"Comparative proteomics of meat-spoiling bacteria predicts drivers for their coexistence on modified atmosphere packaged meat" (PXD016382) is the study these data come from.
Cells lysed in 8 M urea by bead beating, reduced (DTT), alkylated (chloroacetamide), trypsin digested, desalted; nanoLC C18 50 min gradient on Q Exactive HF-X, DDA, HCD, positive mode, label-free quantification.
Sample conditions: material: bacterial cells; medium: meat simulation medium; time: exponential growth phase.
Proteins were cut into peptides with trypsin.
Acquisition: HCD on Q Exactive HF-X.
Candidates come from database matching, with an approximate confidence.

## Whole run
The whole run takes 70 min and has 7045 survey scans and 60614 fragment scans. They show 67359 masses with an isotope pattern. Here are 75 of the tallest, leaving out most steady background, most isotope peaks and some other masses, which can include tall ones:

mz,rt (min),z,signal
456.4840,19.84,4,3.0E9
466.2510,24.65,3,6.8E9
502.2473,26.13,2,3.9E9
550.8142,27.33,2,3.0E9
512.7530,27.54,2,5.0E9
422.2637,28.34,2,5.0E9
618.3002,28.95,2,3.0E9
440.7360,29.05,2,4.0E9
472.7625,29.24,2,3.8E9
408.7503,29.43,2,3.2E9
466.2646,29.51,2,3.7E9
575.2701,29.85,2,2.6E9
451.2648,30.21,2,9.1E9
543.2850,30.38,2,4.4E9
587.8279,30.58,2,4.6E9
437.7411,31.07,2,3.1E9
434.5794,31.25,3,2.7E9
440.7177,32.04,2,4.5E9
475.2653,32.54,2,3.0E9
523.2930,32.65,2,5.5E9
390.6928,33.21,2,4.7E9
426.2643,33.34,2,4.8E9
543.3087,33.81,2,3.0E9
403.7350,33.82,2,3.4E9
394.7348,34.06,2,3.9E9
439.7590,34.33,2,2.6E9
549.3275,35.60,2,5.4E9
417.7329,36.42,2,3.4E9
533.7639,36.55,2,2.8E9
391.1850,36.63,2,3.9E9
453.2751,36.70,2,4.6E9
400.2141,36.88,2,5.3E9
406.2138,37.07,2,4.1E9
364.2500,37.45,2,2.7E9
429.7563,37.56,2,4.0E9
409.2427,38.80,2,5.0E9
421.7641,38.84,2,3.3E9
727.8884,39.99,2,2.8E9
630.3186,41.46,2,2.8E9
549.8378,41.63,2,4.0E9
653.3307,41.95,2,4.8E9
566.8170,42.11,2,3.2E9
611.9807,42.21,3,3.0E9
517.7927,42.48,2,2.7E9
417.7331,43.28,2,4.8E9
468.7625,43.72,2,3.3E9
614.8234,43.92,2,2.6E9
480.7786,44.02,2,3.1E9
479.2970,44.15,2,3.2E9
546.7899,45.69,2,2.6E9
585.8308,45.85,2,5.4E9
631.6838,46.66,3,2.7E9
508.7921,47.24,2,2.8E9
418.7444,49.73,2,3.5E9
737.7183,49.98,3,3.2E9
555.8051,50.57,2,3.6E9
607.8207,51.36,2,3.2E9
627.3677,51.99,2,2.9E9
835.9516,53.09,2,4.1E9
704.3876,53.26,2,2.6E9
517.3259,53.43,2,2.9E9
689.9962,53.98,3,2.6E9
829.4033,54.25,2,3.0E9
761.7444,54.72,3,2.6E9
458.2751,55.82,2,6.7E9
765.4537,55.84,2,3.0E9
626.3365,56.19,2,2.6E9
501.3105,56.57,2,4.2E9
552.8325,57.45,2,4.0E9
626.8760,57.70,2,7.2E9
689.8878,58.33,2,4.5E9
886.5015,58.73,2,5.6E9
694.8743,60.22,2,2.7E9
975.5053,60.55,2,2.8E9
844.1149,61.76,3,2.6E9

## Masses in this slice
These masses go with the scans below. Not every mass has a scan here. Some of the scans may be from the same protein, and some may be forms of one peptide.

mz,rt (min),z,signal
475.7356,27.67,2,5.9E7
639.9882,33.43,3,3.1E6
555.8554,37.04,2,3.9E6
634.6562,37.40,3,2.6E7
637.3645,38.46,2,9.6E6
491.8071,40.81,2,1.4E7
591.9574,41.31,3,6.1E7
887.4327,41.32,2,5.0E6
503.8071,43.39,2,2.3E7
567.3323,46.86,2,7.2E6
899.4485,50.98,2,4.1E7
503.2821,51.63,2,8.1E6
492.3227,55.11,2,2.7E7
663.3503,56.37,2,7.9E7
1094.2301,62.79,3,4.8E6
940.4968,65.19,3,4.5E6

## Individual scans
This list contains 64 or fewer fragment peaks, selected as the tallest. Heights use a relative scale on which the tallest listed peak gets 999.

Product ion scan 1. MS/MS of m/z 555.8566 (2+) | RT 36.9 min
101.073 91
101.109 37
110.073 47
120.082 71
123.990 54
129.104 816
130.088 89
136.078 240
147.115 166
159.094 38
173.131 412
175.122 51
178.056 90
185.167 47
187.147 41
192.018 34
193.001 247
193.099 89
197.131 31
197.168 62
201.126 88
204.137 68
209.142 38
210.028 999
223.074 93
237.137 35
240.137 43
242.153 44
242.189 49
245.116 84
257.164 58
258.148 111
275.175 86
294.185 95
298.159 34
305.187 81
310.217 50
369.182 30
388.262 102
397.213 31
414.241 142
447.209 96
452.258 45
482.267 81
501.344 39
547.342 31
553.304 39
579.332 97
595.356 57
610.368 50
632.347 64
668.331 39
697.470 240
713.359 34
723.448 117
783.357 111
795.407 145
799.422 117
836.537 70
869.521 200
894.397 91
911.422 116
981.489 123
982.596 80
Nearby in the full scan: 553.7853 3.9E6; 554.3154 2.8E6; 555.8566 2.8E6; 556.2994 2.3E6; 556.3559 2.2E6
Shortlist:
* KIGDPVIIQK - 0.99
Assigned peaks: 129.104 y1-H2O, 697.470 y6, 869.521 y8, 147.115 y1, 414.241 b4, 723.448 b7, 258.148 y2-NH3, 388.262 y3, 101.073 imm(Q), 130.088 y1-NH3, 275.175 y2, 982.596 y9, 836.537 b8, 257.164 y2-H2O, 610.368 b6, 310.217 int. PVI, 242.189 b2, 501.344 y4, 101.109 a1, 547.342 precursor-NH3++, 397.213 b4-NH3, 369.182 int. GDPV
Further peaks fit a co-eluting peptide: SLQDDTFTGK, charge 2, m/z 556.27; its peaks: 201.126 b2, 204.137 y2, 305.187 y3, 452.258 y4, 553.304 y5, 668.331 y6, 911.422 y8

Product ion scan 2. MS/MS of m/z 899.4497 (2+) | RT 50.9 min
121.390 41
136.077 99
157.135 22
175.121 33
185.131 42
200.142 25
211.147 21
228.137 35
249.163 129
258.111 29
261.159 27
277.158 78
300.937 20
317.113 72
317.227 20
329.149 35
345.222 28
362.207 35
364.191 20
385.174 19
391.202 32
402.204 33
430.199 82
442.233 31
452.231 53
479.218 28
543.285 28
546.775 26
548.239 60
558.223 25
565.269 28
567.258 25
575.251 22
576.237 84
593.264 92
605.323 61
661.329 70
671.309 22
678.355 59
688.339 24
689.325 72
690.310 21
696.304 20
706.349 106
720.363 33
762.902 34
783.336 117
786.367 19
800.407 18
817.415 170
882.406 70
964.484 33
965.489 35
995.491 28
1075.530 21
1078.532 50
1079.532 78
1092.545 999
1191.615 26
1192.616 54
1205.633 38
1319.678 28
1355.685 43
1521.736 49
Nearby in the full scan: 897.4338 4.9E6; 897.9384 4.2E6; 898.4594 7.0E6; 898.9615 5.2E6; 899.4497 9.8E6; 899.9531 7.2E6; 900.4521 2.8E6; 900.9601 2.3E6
Shortlist:
* YLSDNIPIVSEDNYR - 0.99
Assigned peaks: 1092.545 y9, 249.163 a2, 783.336 y6, 706.349 b6, 136.077 imm(Y), 593.264 b5, 576.237 b5-NH3, 430.199 int. LSDN, 277.158 b2, 689.325 b6-NH3, 317.113 int. SDN, 882.406 y7, 678.355 a6, 452.231 y3, 1521.736 y13, 1205.633 y10, 228.137 int. NI, 175.121 y1, 995.491 y8, 1319.678 y11, 479.218 b4, 565.269 a5, 546.775 y9++, 567.258 y4, 200.142 int. NI-CO, 688.339 b6-H2O, 575.251 b5-H2O, 211.147 int. IP, 364.191 b3, 696.304 y5

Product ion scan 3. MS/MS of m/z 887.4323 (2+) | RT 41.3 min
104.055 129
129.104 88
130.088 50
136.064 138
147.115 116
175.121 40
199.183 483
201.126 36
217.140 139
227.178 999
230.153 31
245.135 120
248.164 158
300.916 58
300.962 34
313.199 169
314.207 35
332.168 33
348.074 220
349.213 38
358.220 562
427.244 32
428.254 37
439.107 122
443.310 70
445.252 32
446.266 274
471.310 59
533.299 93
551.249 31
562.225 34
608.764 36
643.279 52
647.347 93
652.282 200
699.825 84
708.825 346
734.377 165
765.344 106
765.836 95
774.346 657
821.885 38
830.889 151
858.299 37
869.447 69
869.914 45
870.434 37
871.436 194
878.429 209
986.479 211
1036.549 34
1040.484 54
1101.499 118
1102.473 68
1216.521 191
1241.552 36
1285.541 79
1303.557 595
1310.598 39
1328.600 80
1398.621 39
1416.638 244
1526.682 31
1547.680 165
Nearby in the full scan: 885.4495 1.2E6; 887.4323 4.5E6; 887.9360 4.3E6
Shortlist:
* LLMLSDDDHSNSPTTK - 0.99
Assigned peaks: 227.178 b2, 774.346 y14++, 1303.557 y12, 358.220 b3, 199.183 a2, 708.825 y13++, 446.266 y4, 1416.638 y13, 878.429 precursor-H2O++, 652.282 y12++, 871.436 y8, 1216.521 y11, 734.377 y7, 1547.680 y14, 248.164 y2, 830.889 y15++, 217.140 int. LM-CO, 104.055 imm(M), 245.135 int. LM, 1101.499 y10, 147.115 y1, 765.344 y14-H2O++, 765.836 y14-NH3++, 533.299 y5, 647.347 y6, 129.104 y1-H2O, 699.825 y13-H2O++, 1328.600 b12, 1285.541 y12-H2O, 443.310 a4, 471.310 b4, 1040.484 b9, 643.279 y12-H2O++, 130.088 y1-NH3, 1398.621 y13-H2O, 821.885 y15-H2O++, 349.213 y3, 428.254 y4-H2O, 1241.552 b11, 201.126 int. LS, 608.764 y11++, 332.168 int. MLS, 445.252 int. LMLS, 551.249 y10++, 230.153 y2-H2O

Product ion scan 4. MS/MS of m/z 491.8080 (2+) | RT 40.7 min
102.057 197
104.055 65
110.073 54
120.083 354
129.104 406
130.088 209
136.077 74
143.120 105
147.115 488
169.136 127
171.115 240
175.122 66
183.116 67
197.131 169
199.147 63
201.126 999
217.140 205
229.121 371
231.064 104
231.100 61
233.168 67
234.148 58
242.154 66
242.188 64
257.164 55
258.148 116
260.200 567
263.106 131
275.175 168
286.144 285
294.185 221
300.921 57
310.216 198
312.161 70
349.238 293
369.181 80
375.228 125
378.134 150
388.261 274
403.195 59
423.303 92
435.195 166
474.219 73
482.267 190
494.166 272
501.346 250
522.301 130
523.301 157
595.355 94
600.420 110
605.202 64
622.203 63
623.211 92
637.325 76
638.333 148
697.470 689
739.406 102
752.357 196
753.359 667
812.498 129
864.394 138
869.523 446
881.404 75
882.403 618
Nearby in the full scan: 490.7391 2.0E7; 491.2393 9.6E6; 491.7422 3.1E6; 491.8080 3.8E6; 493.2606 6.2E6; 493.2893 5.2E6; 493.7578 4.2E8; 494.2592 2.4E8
Compared with scan 1, the neutral mass is about 128.10 Da lighter. Shared peaks include that scan's y1, y2, y3, y4, y6 and y8. Moved by the same mass: that scan's b4 to 286.144 (b3 here), b6 to 482.267 (b5 here), b7 to 595.355 (b6 here).
Shortlist:
* IGDPVIIQK - 0.99
Assigned peaks: 697.470 y6, 147.115 y1, 869.523 y8, 129.104 y1-H2O, 349.238 y6++, 286.144 b3, 388.261 y3, 501.346 y4, 171.115 b2, 130.088 y1-NH3, 310.216 int. PVI, 482.267 b5, 275.175 y2, 812.498 y7, 258.148 a3, 600.420 y5, 143.120 a2, 595.355 b6, 423.303 int. PVII, 369.181 int. GDPV, 312.161 int. DPV, 257.164 y2-H2O
Further peaks fit a co-eluting peptide: VEDDFDIK, charge 2, m/z 490.74; its peaks: 229.121 b2, 260.200 y2, 375.228 y3, 522.301 y4, 637.325 y5, 752.357 y6, 881.404 y7

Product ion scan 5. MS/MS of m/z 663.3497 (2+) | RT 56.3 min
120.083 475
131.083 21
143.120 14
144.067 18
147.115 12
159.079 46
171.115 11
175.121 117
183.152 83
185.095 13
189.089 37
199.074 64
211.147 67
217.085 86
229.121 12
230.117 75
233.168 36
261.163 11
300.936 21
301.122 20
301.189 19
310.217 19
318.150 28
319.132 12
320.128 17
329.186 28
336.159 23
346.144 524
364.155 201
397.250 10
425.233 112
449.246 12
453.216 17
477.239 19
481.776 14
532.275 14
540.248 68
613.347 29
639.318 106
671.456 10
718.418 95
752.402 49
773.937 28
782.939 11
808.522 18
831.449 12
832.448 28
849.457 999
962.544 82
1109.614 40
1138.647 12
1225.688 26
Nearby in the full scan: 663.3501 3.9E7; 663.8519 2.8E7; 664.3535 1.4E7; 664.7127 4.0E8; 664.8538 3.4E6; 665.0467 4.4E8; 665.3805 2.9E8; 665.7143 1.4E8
Shortlist:
* DTFLPIVSYDR - 0.99
Assigned peaks: 849.457 y7, 346.144 b3-H2O, 120.083 imm(F), 364.155 b3, 175.121 y1, 425.233 y7++, 639.318 y5, 217.085 b2, 183.152 int. LP-CO, 962.544 y8, 540.248 y4, 211.147 int. LP, 199.074 b2-H2O, 752.402 y6, 1109.614 y9, 189.089 a2, 233.168 int. FL-CO, 336.159 a3, 310.217 int. PIV, 477.239 b4, 453.216 y3, 481.776 y8++, 449.246 a4, 831.449 y7-H2O, 261.163 int. FL, 397.250 int. PIVS

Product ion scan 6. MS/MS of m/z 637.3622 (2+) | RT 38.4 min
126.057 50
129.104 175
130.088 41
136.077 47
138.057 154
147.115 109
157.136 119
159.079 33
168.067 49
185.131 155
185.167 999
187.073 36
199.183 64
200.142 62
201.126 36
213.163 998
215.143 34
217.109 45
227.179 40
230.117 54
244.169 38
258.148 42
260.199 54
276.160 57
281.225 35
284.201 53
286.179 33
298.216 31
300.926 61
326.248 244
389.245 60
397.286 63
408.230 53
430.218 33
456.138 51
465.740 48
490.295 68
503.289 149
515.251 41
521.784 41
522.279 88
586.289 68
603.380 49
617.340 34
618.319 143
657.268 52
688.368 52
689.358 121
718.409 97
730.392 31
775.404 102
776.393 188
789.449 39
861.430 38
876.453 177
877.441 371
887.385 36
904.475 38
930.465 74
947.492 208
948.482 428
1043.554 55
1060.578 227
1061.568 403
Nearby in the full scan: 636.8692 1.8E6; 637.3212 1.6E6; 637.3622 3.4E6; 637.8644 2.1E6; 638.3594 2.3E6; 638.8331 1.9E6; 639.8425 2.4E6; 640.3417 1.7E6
Shortlist:
* VIIATSAN[Deamidated]NIEK - 0.95
Assigned peaks: 185.167 a2, 213.163 b2, 948.482 y9, 1061.568 y10, 877.441 y8, 326.248 b3, 776.393 y7, 129.104 y1-H2O, 185.131 int. IA, 503.289 y4, 618.319 y5, 689.358 y6, 157.136 int. IA-CO, 147.115 y1, 522.279 y10-H2O++, 930.465 y9-H2O, 199.183 int. II-CO, 397.286 b4, 389.245 y3, 276.160 y2, 1043.554 y10-H2O, 465.740 y9-H2O++, 258.148 y2-H2O, 130.088 y1-NH3, 227.179 int. II, 187.073 int. AN[Deamidated], 159.079 int. SA, 430.218 y8-H2O++, 286.179 int. IAT, 298.216 int. IIA

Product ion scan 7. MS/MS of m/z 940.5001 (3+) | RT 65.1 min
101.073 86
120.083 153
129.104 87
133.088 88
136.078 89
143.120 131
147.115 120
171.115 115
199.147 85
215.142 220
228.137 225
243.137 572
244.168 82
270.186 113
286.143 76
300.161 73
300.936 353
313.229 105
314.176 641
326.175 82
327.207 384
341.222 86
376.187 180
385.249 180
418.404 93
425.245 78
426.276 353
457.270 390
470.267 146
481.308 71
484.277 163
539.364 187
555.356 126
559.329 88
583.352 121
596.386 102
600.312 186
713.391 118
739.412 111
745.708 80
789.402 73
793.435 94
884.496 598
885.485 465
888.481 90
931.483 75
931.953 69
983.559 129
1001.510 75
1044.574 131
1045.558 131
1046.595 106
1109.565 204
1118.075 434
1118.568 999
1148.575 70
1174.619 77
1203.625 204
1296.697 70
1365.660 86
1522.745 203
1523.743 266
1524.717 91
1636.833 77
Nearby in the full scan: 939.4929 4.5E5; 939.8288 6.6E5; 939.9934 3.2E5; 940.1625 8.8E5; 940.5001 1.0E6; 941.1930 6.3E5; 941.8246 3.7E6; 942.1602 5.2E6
Shortlist:
* LEAVGLPTSSNLIGTSEFFDHLINDK at M+2 - 0.80
* LEAVGLPTSSN[Deamidated]LIGTSEFFDHLINDK at M+1 - 0.05
The extra dalton could be deamidation or an isotope peak.
Assigned peaks (first sequence): 1118.568 y20++ iso1, 314.176 b3, 243.137 b2, 1118.075 y20++, 1523.743 y13 iso1, 228.137 int. AVG, 215.142 a2, 1109.565 y20-NH3++, 1522.745 y13, 376.187 y3, 385.249 int. LIGT, 120.083 imm(F), 470.267 b5, 555.356 a6, 583.352 b6, 147.115 y1, 270.186 int. VGL, 739.412 y6, 129.104 y1-H2O, 341.222 int. NLI, 1174.619 y21++, 286.143 int. PTS, 1001.510 y8, 300.161 int. EAV, 1148.575 y9

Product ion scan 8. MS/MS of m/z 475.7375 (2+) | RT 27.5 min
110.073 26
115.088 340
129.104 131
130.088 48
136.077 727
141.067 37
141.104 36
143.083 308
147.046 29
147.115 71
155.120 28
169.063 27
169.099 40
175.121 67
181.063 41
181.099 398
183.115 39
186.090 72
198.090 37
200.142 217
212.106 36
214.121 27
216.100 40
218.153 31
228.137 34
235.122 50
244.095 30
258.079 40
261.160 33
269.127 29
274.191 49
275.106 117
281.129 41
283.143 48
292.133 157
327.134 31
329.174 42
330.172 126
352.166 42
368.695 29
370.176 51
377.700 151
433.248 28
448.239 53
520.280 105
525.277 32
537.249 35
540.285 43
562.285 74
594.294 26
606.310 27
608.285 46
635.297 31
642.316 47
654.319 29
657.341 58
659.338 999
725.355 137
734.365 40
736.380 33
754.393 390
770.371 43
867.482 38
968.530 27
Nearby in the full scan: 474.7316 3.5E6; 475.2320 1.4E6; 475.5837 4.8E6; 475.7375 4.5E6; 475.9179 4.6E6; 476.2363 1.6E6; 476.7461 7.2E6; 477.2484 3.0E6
Shortlist:
* YQPNAMAR - 0.98
Assigned peaks: 659.338 y6, 136.077 imm(Y), 292.133 b2, 330.172 y6++, 275.106 b2-NH3, 562.285 y5, 175.121 y1, 448.239 y4, 283.143 int. PNA, 642.316 y6-NH3, 770.371 y7-NH3

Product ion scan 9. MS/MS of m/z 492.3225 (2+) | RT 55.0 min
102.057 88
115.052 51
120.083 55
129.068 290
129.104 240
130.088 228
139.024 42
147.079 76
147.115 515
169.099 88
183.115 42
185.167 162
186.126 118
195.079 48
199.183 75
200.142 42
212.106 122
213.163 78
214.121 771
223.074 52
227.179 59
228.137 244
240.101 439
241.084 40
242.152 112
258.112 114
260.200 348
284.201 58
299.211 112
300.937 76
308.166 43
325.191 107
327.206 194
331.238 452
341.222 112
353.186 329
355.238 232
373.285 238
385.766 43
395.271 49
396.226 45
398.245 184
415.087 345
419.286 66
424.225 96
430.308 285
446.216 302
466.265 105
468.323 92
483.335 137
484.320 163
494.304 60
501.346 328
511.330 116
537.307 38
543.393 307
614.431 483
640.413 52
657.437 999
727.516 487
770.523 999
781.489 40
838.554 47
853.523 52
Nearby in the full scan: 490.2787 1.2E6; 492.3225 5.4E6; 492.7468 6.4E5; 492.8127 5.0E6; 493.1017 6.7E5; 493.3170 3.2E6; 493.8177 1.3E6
Shortlist:
* GGVLNLVALK - 0.99
Assigned peaks: 657.437 y6, 770.523 y7, 214.121 b3, 147.115 y1, 331.238 y3, 260.200 y2, 543.393 y5, 430.308 y4, 228.137 int. LN, 129.104 y1-H2O, 130.088 y1-NH3, 327.206 b4, 398.245 int. NLVA, 185.167 int. VL-CO, 186.126 a3, 299.211 a4, 341.222 int. LNL, 424.225 b5-NH3, 213.163 int. VL, 284.201 int. LVA, 640.413 y6-NH3, 115.052 b2, 385.766 y7++, 200.142 int. LN-CO, 537.307 b6-NH3

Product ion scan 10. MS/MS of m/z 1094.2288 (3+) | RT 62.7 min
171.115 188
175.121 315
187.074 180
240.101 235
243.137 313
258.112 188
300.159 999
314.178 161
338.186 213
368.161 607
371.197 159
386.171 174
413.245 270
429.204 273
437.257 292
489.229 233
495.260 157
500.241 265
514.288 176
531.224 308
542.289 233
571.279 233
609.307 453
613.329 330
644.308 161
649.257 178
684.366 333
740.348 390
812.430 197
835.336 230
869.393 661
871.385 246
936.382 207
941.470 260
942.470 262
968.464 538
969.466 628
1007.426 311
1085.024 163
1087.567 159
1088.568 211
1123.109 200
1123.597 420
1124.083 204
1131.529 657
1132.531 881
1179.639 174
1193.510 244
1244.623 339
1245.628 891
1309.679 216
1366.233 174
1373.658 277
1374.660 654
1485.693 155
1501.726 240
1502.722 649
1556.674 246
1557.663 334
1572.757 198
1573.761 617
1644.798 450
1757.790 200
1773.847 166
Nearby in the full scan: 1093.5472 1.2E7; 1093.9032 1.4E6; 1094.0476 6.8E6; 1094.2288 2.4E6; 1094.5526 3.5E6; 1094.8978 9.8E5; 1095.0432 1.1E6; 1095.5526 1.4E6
Shortlist:
* EQQYLQMLAANQVEGIITSSHN[Deamidated]LDIATYK at M+1 - 0.25
* EQQYLQMLAAN[Deamidated]QVEGIITSSHNLDIATYK at M+1 - 0.20
* EQQYLQMLAANQ[Deamidated]VEGIITSSHNLDIATYK at M+1 - 0.05
Assigned peaks (first sequence): 1245.628 y23++, 368.161 b3-H2O, 531.224 b4-H2O, 240.101 b2-H2O, 1309.679 y24++, 258.112 b2, 386.171 b3, 644.308 b5-H2O

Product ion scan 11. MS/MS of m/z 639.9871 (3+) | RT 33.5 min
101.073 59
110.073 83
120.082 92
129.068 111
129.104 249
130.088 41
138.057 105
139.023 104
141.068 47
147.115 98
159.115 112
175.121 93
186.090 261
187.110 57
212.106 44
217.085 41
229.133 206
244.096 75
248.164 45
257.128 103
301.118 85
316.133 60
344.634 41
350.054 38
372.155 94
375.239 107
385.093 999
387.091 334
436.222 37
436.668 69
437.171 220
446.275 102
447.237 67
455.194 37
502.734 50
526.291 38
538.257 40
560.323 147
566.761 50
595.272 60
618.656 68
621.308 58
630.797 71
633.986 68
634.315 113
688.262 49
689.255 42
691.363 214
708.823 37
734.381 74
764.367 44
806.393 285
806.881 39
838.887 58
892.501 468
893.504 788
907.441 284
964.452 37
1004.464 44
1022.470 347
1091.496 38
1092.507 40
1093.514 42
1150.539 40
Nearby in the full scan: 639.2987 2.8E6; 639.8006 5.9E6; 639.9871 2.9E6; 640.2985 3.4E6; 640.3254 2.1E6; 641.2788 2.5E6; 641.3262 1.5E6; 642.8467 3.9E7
Against scan 3, this peptide measures about 144.09 Da heavier. The peaks in common include scan 3's y1, y2, y7 and y13++.
Shortlist:
* KLLM[Oxidation]LSDDDHSNSPTTK - 0.90
Assigned peaks: 129.104 y1-H2O, 634.315 precursor-NH3+++, 147.115 y1, 110.073 imm(H), 734.381 y7, 633.986 precursor-H2O+++, 618.656 precursor-CH4SO+++, 838.887 y15++, 248.164 y2, 130.088 y1-NH3, 806.881 y15-CH4SO++, 436.222 y8++, 708.823 y13++
Further peaks fit a co-eluting peptide: AGGADTDMNASLR, charge 2, m/z 639.80; its peaks: 129.068 b2, 175.121 y1, 186.090 b3, 257.128 b4, 372.155 b5, 375.239 y3, 446.275 y4, 560.323 y5, 691.363 y6, 806.393 y7, 907.441 y8, 1022.470 y9, 1093.514 y10, 1150.539 y11

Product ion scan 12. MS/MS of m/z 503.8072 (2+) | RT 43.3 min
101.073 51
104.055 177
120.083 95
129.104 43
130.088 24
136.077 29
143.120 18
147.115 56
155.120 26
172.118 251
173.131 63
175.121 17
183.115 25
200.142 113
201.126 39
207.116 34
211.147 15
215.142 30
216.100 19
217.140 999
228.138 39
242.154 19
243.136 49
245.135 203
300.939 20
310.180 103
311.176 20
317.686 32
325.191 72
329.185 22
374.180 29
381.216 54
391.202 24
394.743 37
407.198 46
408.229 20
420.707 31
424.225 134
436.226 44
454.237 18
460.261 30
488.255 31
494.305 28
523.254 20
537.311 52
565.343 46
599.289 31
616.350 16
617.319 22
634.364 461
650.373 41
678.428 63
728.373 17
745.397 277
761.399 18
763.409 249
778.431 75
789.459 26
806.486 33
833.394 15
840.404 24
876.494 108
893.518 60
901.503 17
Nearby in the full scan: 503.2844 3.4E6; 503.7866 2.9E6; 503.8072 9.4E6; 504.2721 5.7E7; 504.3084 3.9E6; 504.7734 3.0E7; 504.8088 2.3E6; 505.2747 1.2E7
Shortlist:
* LSQLAIAYK - 0.99
Assigned peaks: 876.494 y8-NH3, 310.180 y2, 173.131 a2, 678.428 y6, 893.518 y8, 147.115 y1, 381.216 y3, 101.073 imm(Q), 565.343 y5, 129.104 y1-H2O, 201.126 b2, 806.486 y7, 136.077 imm(Y), 494.305 y4, 789.459 y7-NH3, 183.115 b2-H2O, 130.088 y1-NH3, 329.185 b3, 311.176 b3-H2O
Further peaks fit a co-eluting peptide: MIEPLNYK, charge 2, m/z 504.27; its peaks: 245.135 b2, 374.180 b3, 424.225 y3, 537.311 y4, 634.364 y5, 763.409 y6

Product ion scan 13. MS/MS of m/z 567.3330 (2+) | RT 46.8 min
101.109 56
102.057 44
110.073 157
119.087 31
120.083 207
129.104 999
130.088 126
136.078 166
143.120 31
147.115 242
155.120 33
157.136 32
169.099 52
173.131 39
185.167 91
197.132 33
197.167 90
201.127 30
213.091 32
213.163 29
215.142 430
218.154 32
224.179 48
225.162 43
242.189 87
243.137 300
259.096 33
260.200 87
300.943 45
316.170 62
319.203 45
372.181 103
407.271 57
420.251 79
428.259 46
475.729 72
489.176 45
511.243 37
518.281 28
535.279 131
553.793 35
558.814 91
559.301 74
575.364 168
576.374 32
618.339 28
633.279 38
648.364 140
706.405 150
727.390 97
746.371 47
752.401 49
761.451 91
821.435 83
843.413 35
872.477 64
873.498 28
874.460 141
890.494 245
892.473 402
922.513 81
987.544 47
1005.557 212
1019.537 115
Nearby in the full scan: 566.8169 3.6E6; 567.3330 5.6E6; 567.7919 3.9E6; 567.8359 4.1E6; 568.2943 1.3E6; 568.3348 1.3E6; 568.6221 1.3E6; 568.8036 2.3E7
Shortlist:
* KLADMPAFIK - 0.99
Assigned peaks: 129.104 y1-H2O, 892.473 y8, 147.115 y1, 1005.557 y9, 120.083 imm(F), 575.364 y5, 706.405 y6, 874.460 b8, 130.088 y1-NH3, 727.390 b7, 558.814 precursor-NH3++, 260.200 y2, 242.189 b2, 821.435 y7, 559.301 b5, 316.170 int. PAF, 407.271 y3, 101.109 a1, 224.179 b2-H2O, 987.544 b9, 428.259 b4, 225.162 b2-NH3

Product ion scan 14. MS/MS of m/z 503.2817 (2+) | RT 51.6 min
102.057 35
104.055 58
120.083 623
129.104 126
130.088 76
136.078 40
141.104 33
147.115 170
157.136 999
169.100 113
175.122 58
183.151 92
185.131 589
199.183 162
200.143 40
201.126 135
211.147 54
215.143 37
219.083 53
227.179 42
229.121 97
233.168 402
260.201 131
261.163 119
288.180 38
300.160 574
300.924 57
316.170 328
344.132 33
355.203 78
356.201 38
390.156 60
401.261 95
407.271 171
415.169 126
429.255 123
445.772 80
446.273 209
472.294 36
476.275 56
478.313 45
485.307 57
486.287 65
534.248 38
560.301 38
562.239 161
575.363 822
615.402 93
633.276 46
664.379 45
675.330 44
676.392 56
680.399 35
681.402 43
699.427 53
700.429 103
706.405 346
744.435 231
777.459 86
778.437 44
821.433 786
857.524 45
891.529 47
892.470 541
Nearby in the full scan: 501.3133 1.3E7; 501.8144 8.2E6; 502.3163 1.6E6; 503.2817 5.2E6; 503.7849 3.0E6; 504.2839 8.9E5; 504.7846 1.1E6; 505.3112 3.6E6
Relative to scan 13, the neutral mass is about 128.10 Da lighter. Shared peaks include that scan's y1, y2, y3, y5, y6, y7 and y8. Shifted by that mass: scan 13's b4 to 300.160 (b3 here).
Shortlist:
* LADMPAFIK - 0.99
Assigned peaks: 157.136 a2, 575.363 y5, 821.433 y7, 120.083 imm(F), 185.131 b2, 300.160 b3, 892.470 y8, 233.168 int. FI-CO, 706.405 y6, 316.170 int. PAF, 407.271 y3, 147.115 y1, 260.201 y2, 129.104 y1-H2O, 415.169 int. ADMP, 429.255 int. PAFI, 261.163 int. FI, 169.100 int. PA, 130.088 y1-NH3, 104.055 imm(M), 478.313 y4, 141.104 int. PA-CO, 344.132 int. DMP

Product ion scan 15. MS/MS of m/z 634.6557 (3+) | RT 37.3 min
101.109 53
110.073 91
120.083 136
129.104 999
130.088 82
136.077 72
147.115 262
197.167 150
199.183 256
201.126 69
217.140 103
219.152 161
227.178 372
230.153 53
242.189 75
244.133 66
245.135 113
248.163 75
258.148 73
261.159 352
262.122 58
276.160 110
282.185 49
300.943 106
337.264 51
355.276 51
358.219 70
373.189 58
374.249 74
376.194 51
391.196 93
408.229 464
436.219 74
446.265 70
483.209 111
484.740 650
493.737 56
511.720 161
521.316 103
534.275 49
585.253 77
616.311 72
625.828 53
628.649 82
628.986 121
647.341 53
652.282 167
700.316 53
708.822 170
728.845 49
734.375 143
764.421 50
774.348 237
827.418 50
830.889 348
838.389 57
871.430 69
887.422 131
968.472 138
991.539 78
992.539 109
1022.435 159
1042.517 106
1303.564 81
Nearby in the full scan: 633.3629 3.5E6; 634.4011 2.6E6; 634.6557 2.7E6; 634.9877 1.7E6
Relative to scan 11, this peptide measures about 15.99 Da lighter. Recurring here: that scan's y1, y2, y7, y8++ and y13++. Shifted by that mass, divided by the ion's charge: that scan's y15++ to 830.889.
Shortlist:
* KLLMLSDDDHSNSPTTK - 0.99
Assigned peaks: 129.104 y1-H2O, 484.740 y9-H2O++, 830.889 y15++, 147.115 y1, 774.348 y14++, 708.822 y13++, 652.282 y12++, 734.375 y7, 968.472 y9-H2O, 887.422 y16++, 628.986 precursor-NH3+++, 110.073 imm(H), 628.649 precursor-H2O+++, 130.088 y1-NH3, 1303.564 y12, 242.189 b2, 248.163 y2, 436.219 y8++, 258.148 y5-H2O++, 358.219 int. LLM, 446.265 y4, 871.430 y8, 493.737 y9++, 230.153 y2-H2O, 101.109 a1, 647.341 y6, 700.316 y13-NH3++, 355.276 b3, 337.264 b3-H2O, 728.845 b13++

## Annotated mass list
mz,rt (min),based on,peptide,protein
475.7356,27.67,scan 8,YQPNAMAR,LacI family DNA-binding transcriptional regulator (A0A9Q3SXP3)
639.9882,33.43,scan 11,KLLM[Oxidation]LSDDDHSNSPTTK,LacI family DNA-binding transcriptional regulator (A0A9Q3SXP3)
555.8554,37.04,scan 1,KIGDPVIIQK,aroB
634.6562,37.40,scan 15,KLLMLSDDDHSNSPTTK,LacI family DNA-binding transcriptional regulator (A0A9Q3SXP3)
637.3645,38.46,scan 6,VIIATSAN[Deamidated]NIEK,LacI family DNA-binding transcriptional regulator (A0A9Q3SXP3)
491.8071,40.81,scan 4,IGDPVIIQK,aroB
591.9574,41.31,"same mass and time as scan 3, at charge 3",LLMLSDDDHSNSPTTK,LacI family DNA-binding transcriptional regulator (A0A9Q3SXP3)
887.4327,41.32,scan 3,LLMLSDDDHSNSPTTK,LacI family DNA-binding transcriptional regulator (A0A9Q3SXP3)
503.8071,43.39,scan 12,LSQLAIAYK,aroB
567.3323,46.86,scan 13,KLADMPAFIK,aroB
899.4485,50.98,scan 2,YLSDNIPIVSEDNYR,LacI family DNA-binding transcriptional regulator (A0A9Q3SXP3)
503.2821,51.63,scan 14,LADMPAFIK,aroB
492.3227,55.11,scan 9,GGVLNLVALK,aroB
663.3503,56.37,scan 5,DTFLPIVSYDR,LacI family DNA-binding transcriptional regulator (A0A9Q3SXP3)
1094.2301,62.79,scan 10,EQQYLQMLAANQVEGIITSSHN[Deamidated]LDIATYK at M+1 (only a guess),"LacI family DNA-binding transcriptional regulator (A0A9Q3SXP3), if the peptide is right"
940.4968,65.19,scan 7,LEAVGLPTSSNLIGTSEFFDHLINDK at M+2 (uncertain),a variant or close relative of aroB

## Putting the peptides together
- Scans 1, 4, 7, 9, 12, 13 and 14: 7 peptides of 3-dehydroquinate synthase (aroB, A0A9Q3XTE4) or of its close relatives.
- Scans 2, 3, 5, 6, 8, 11 and 15: 6 peptides of LacI family DNA-binding transcriptional regulator (C122C_0948, A0A9Q3SXP3). These scans cover residues 46-53, 93-104, 134-159 and 175-191 of its 322 residues. Scan 10 may belong here too.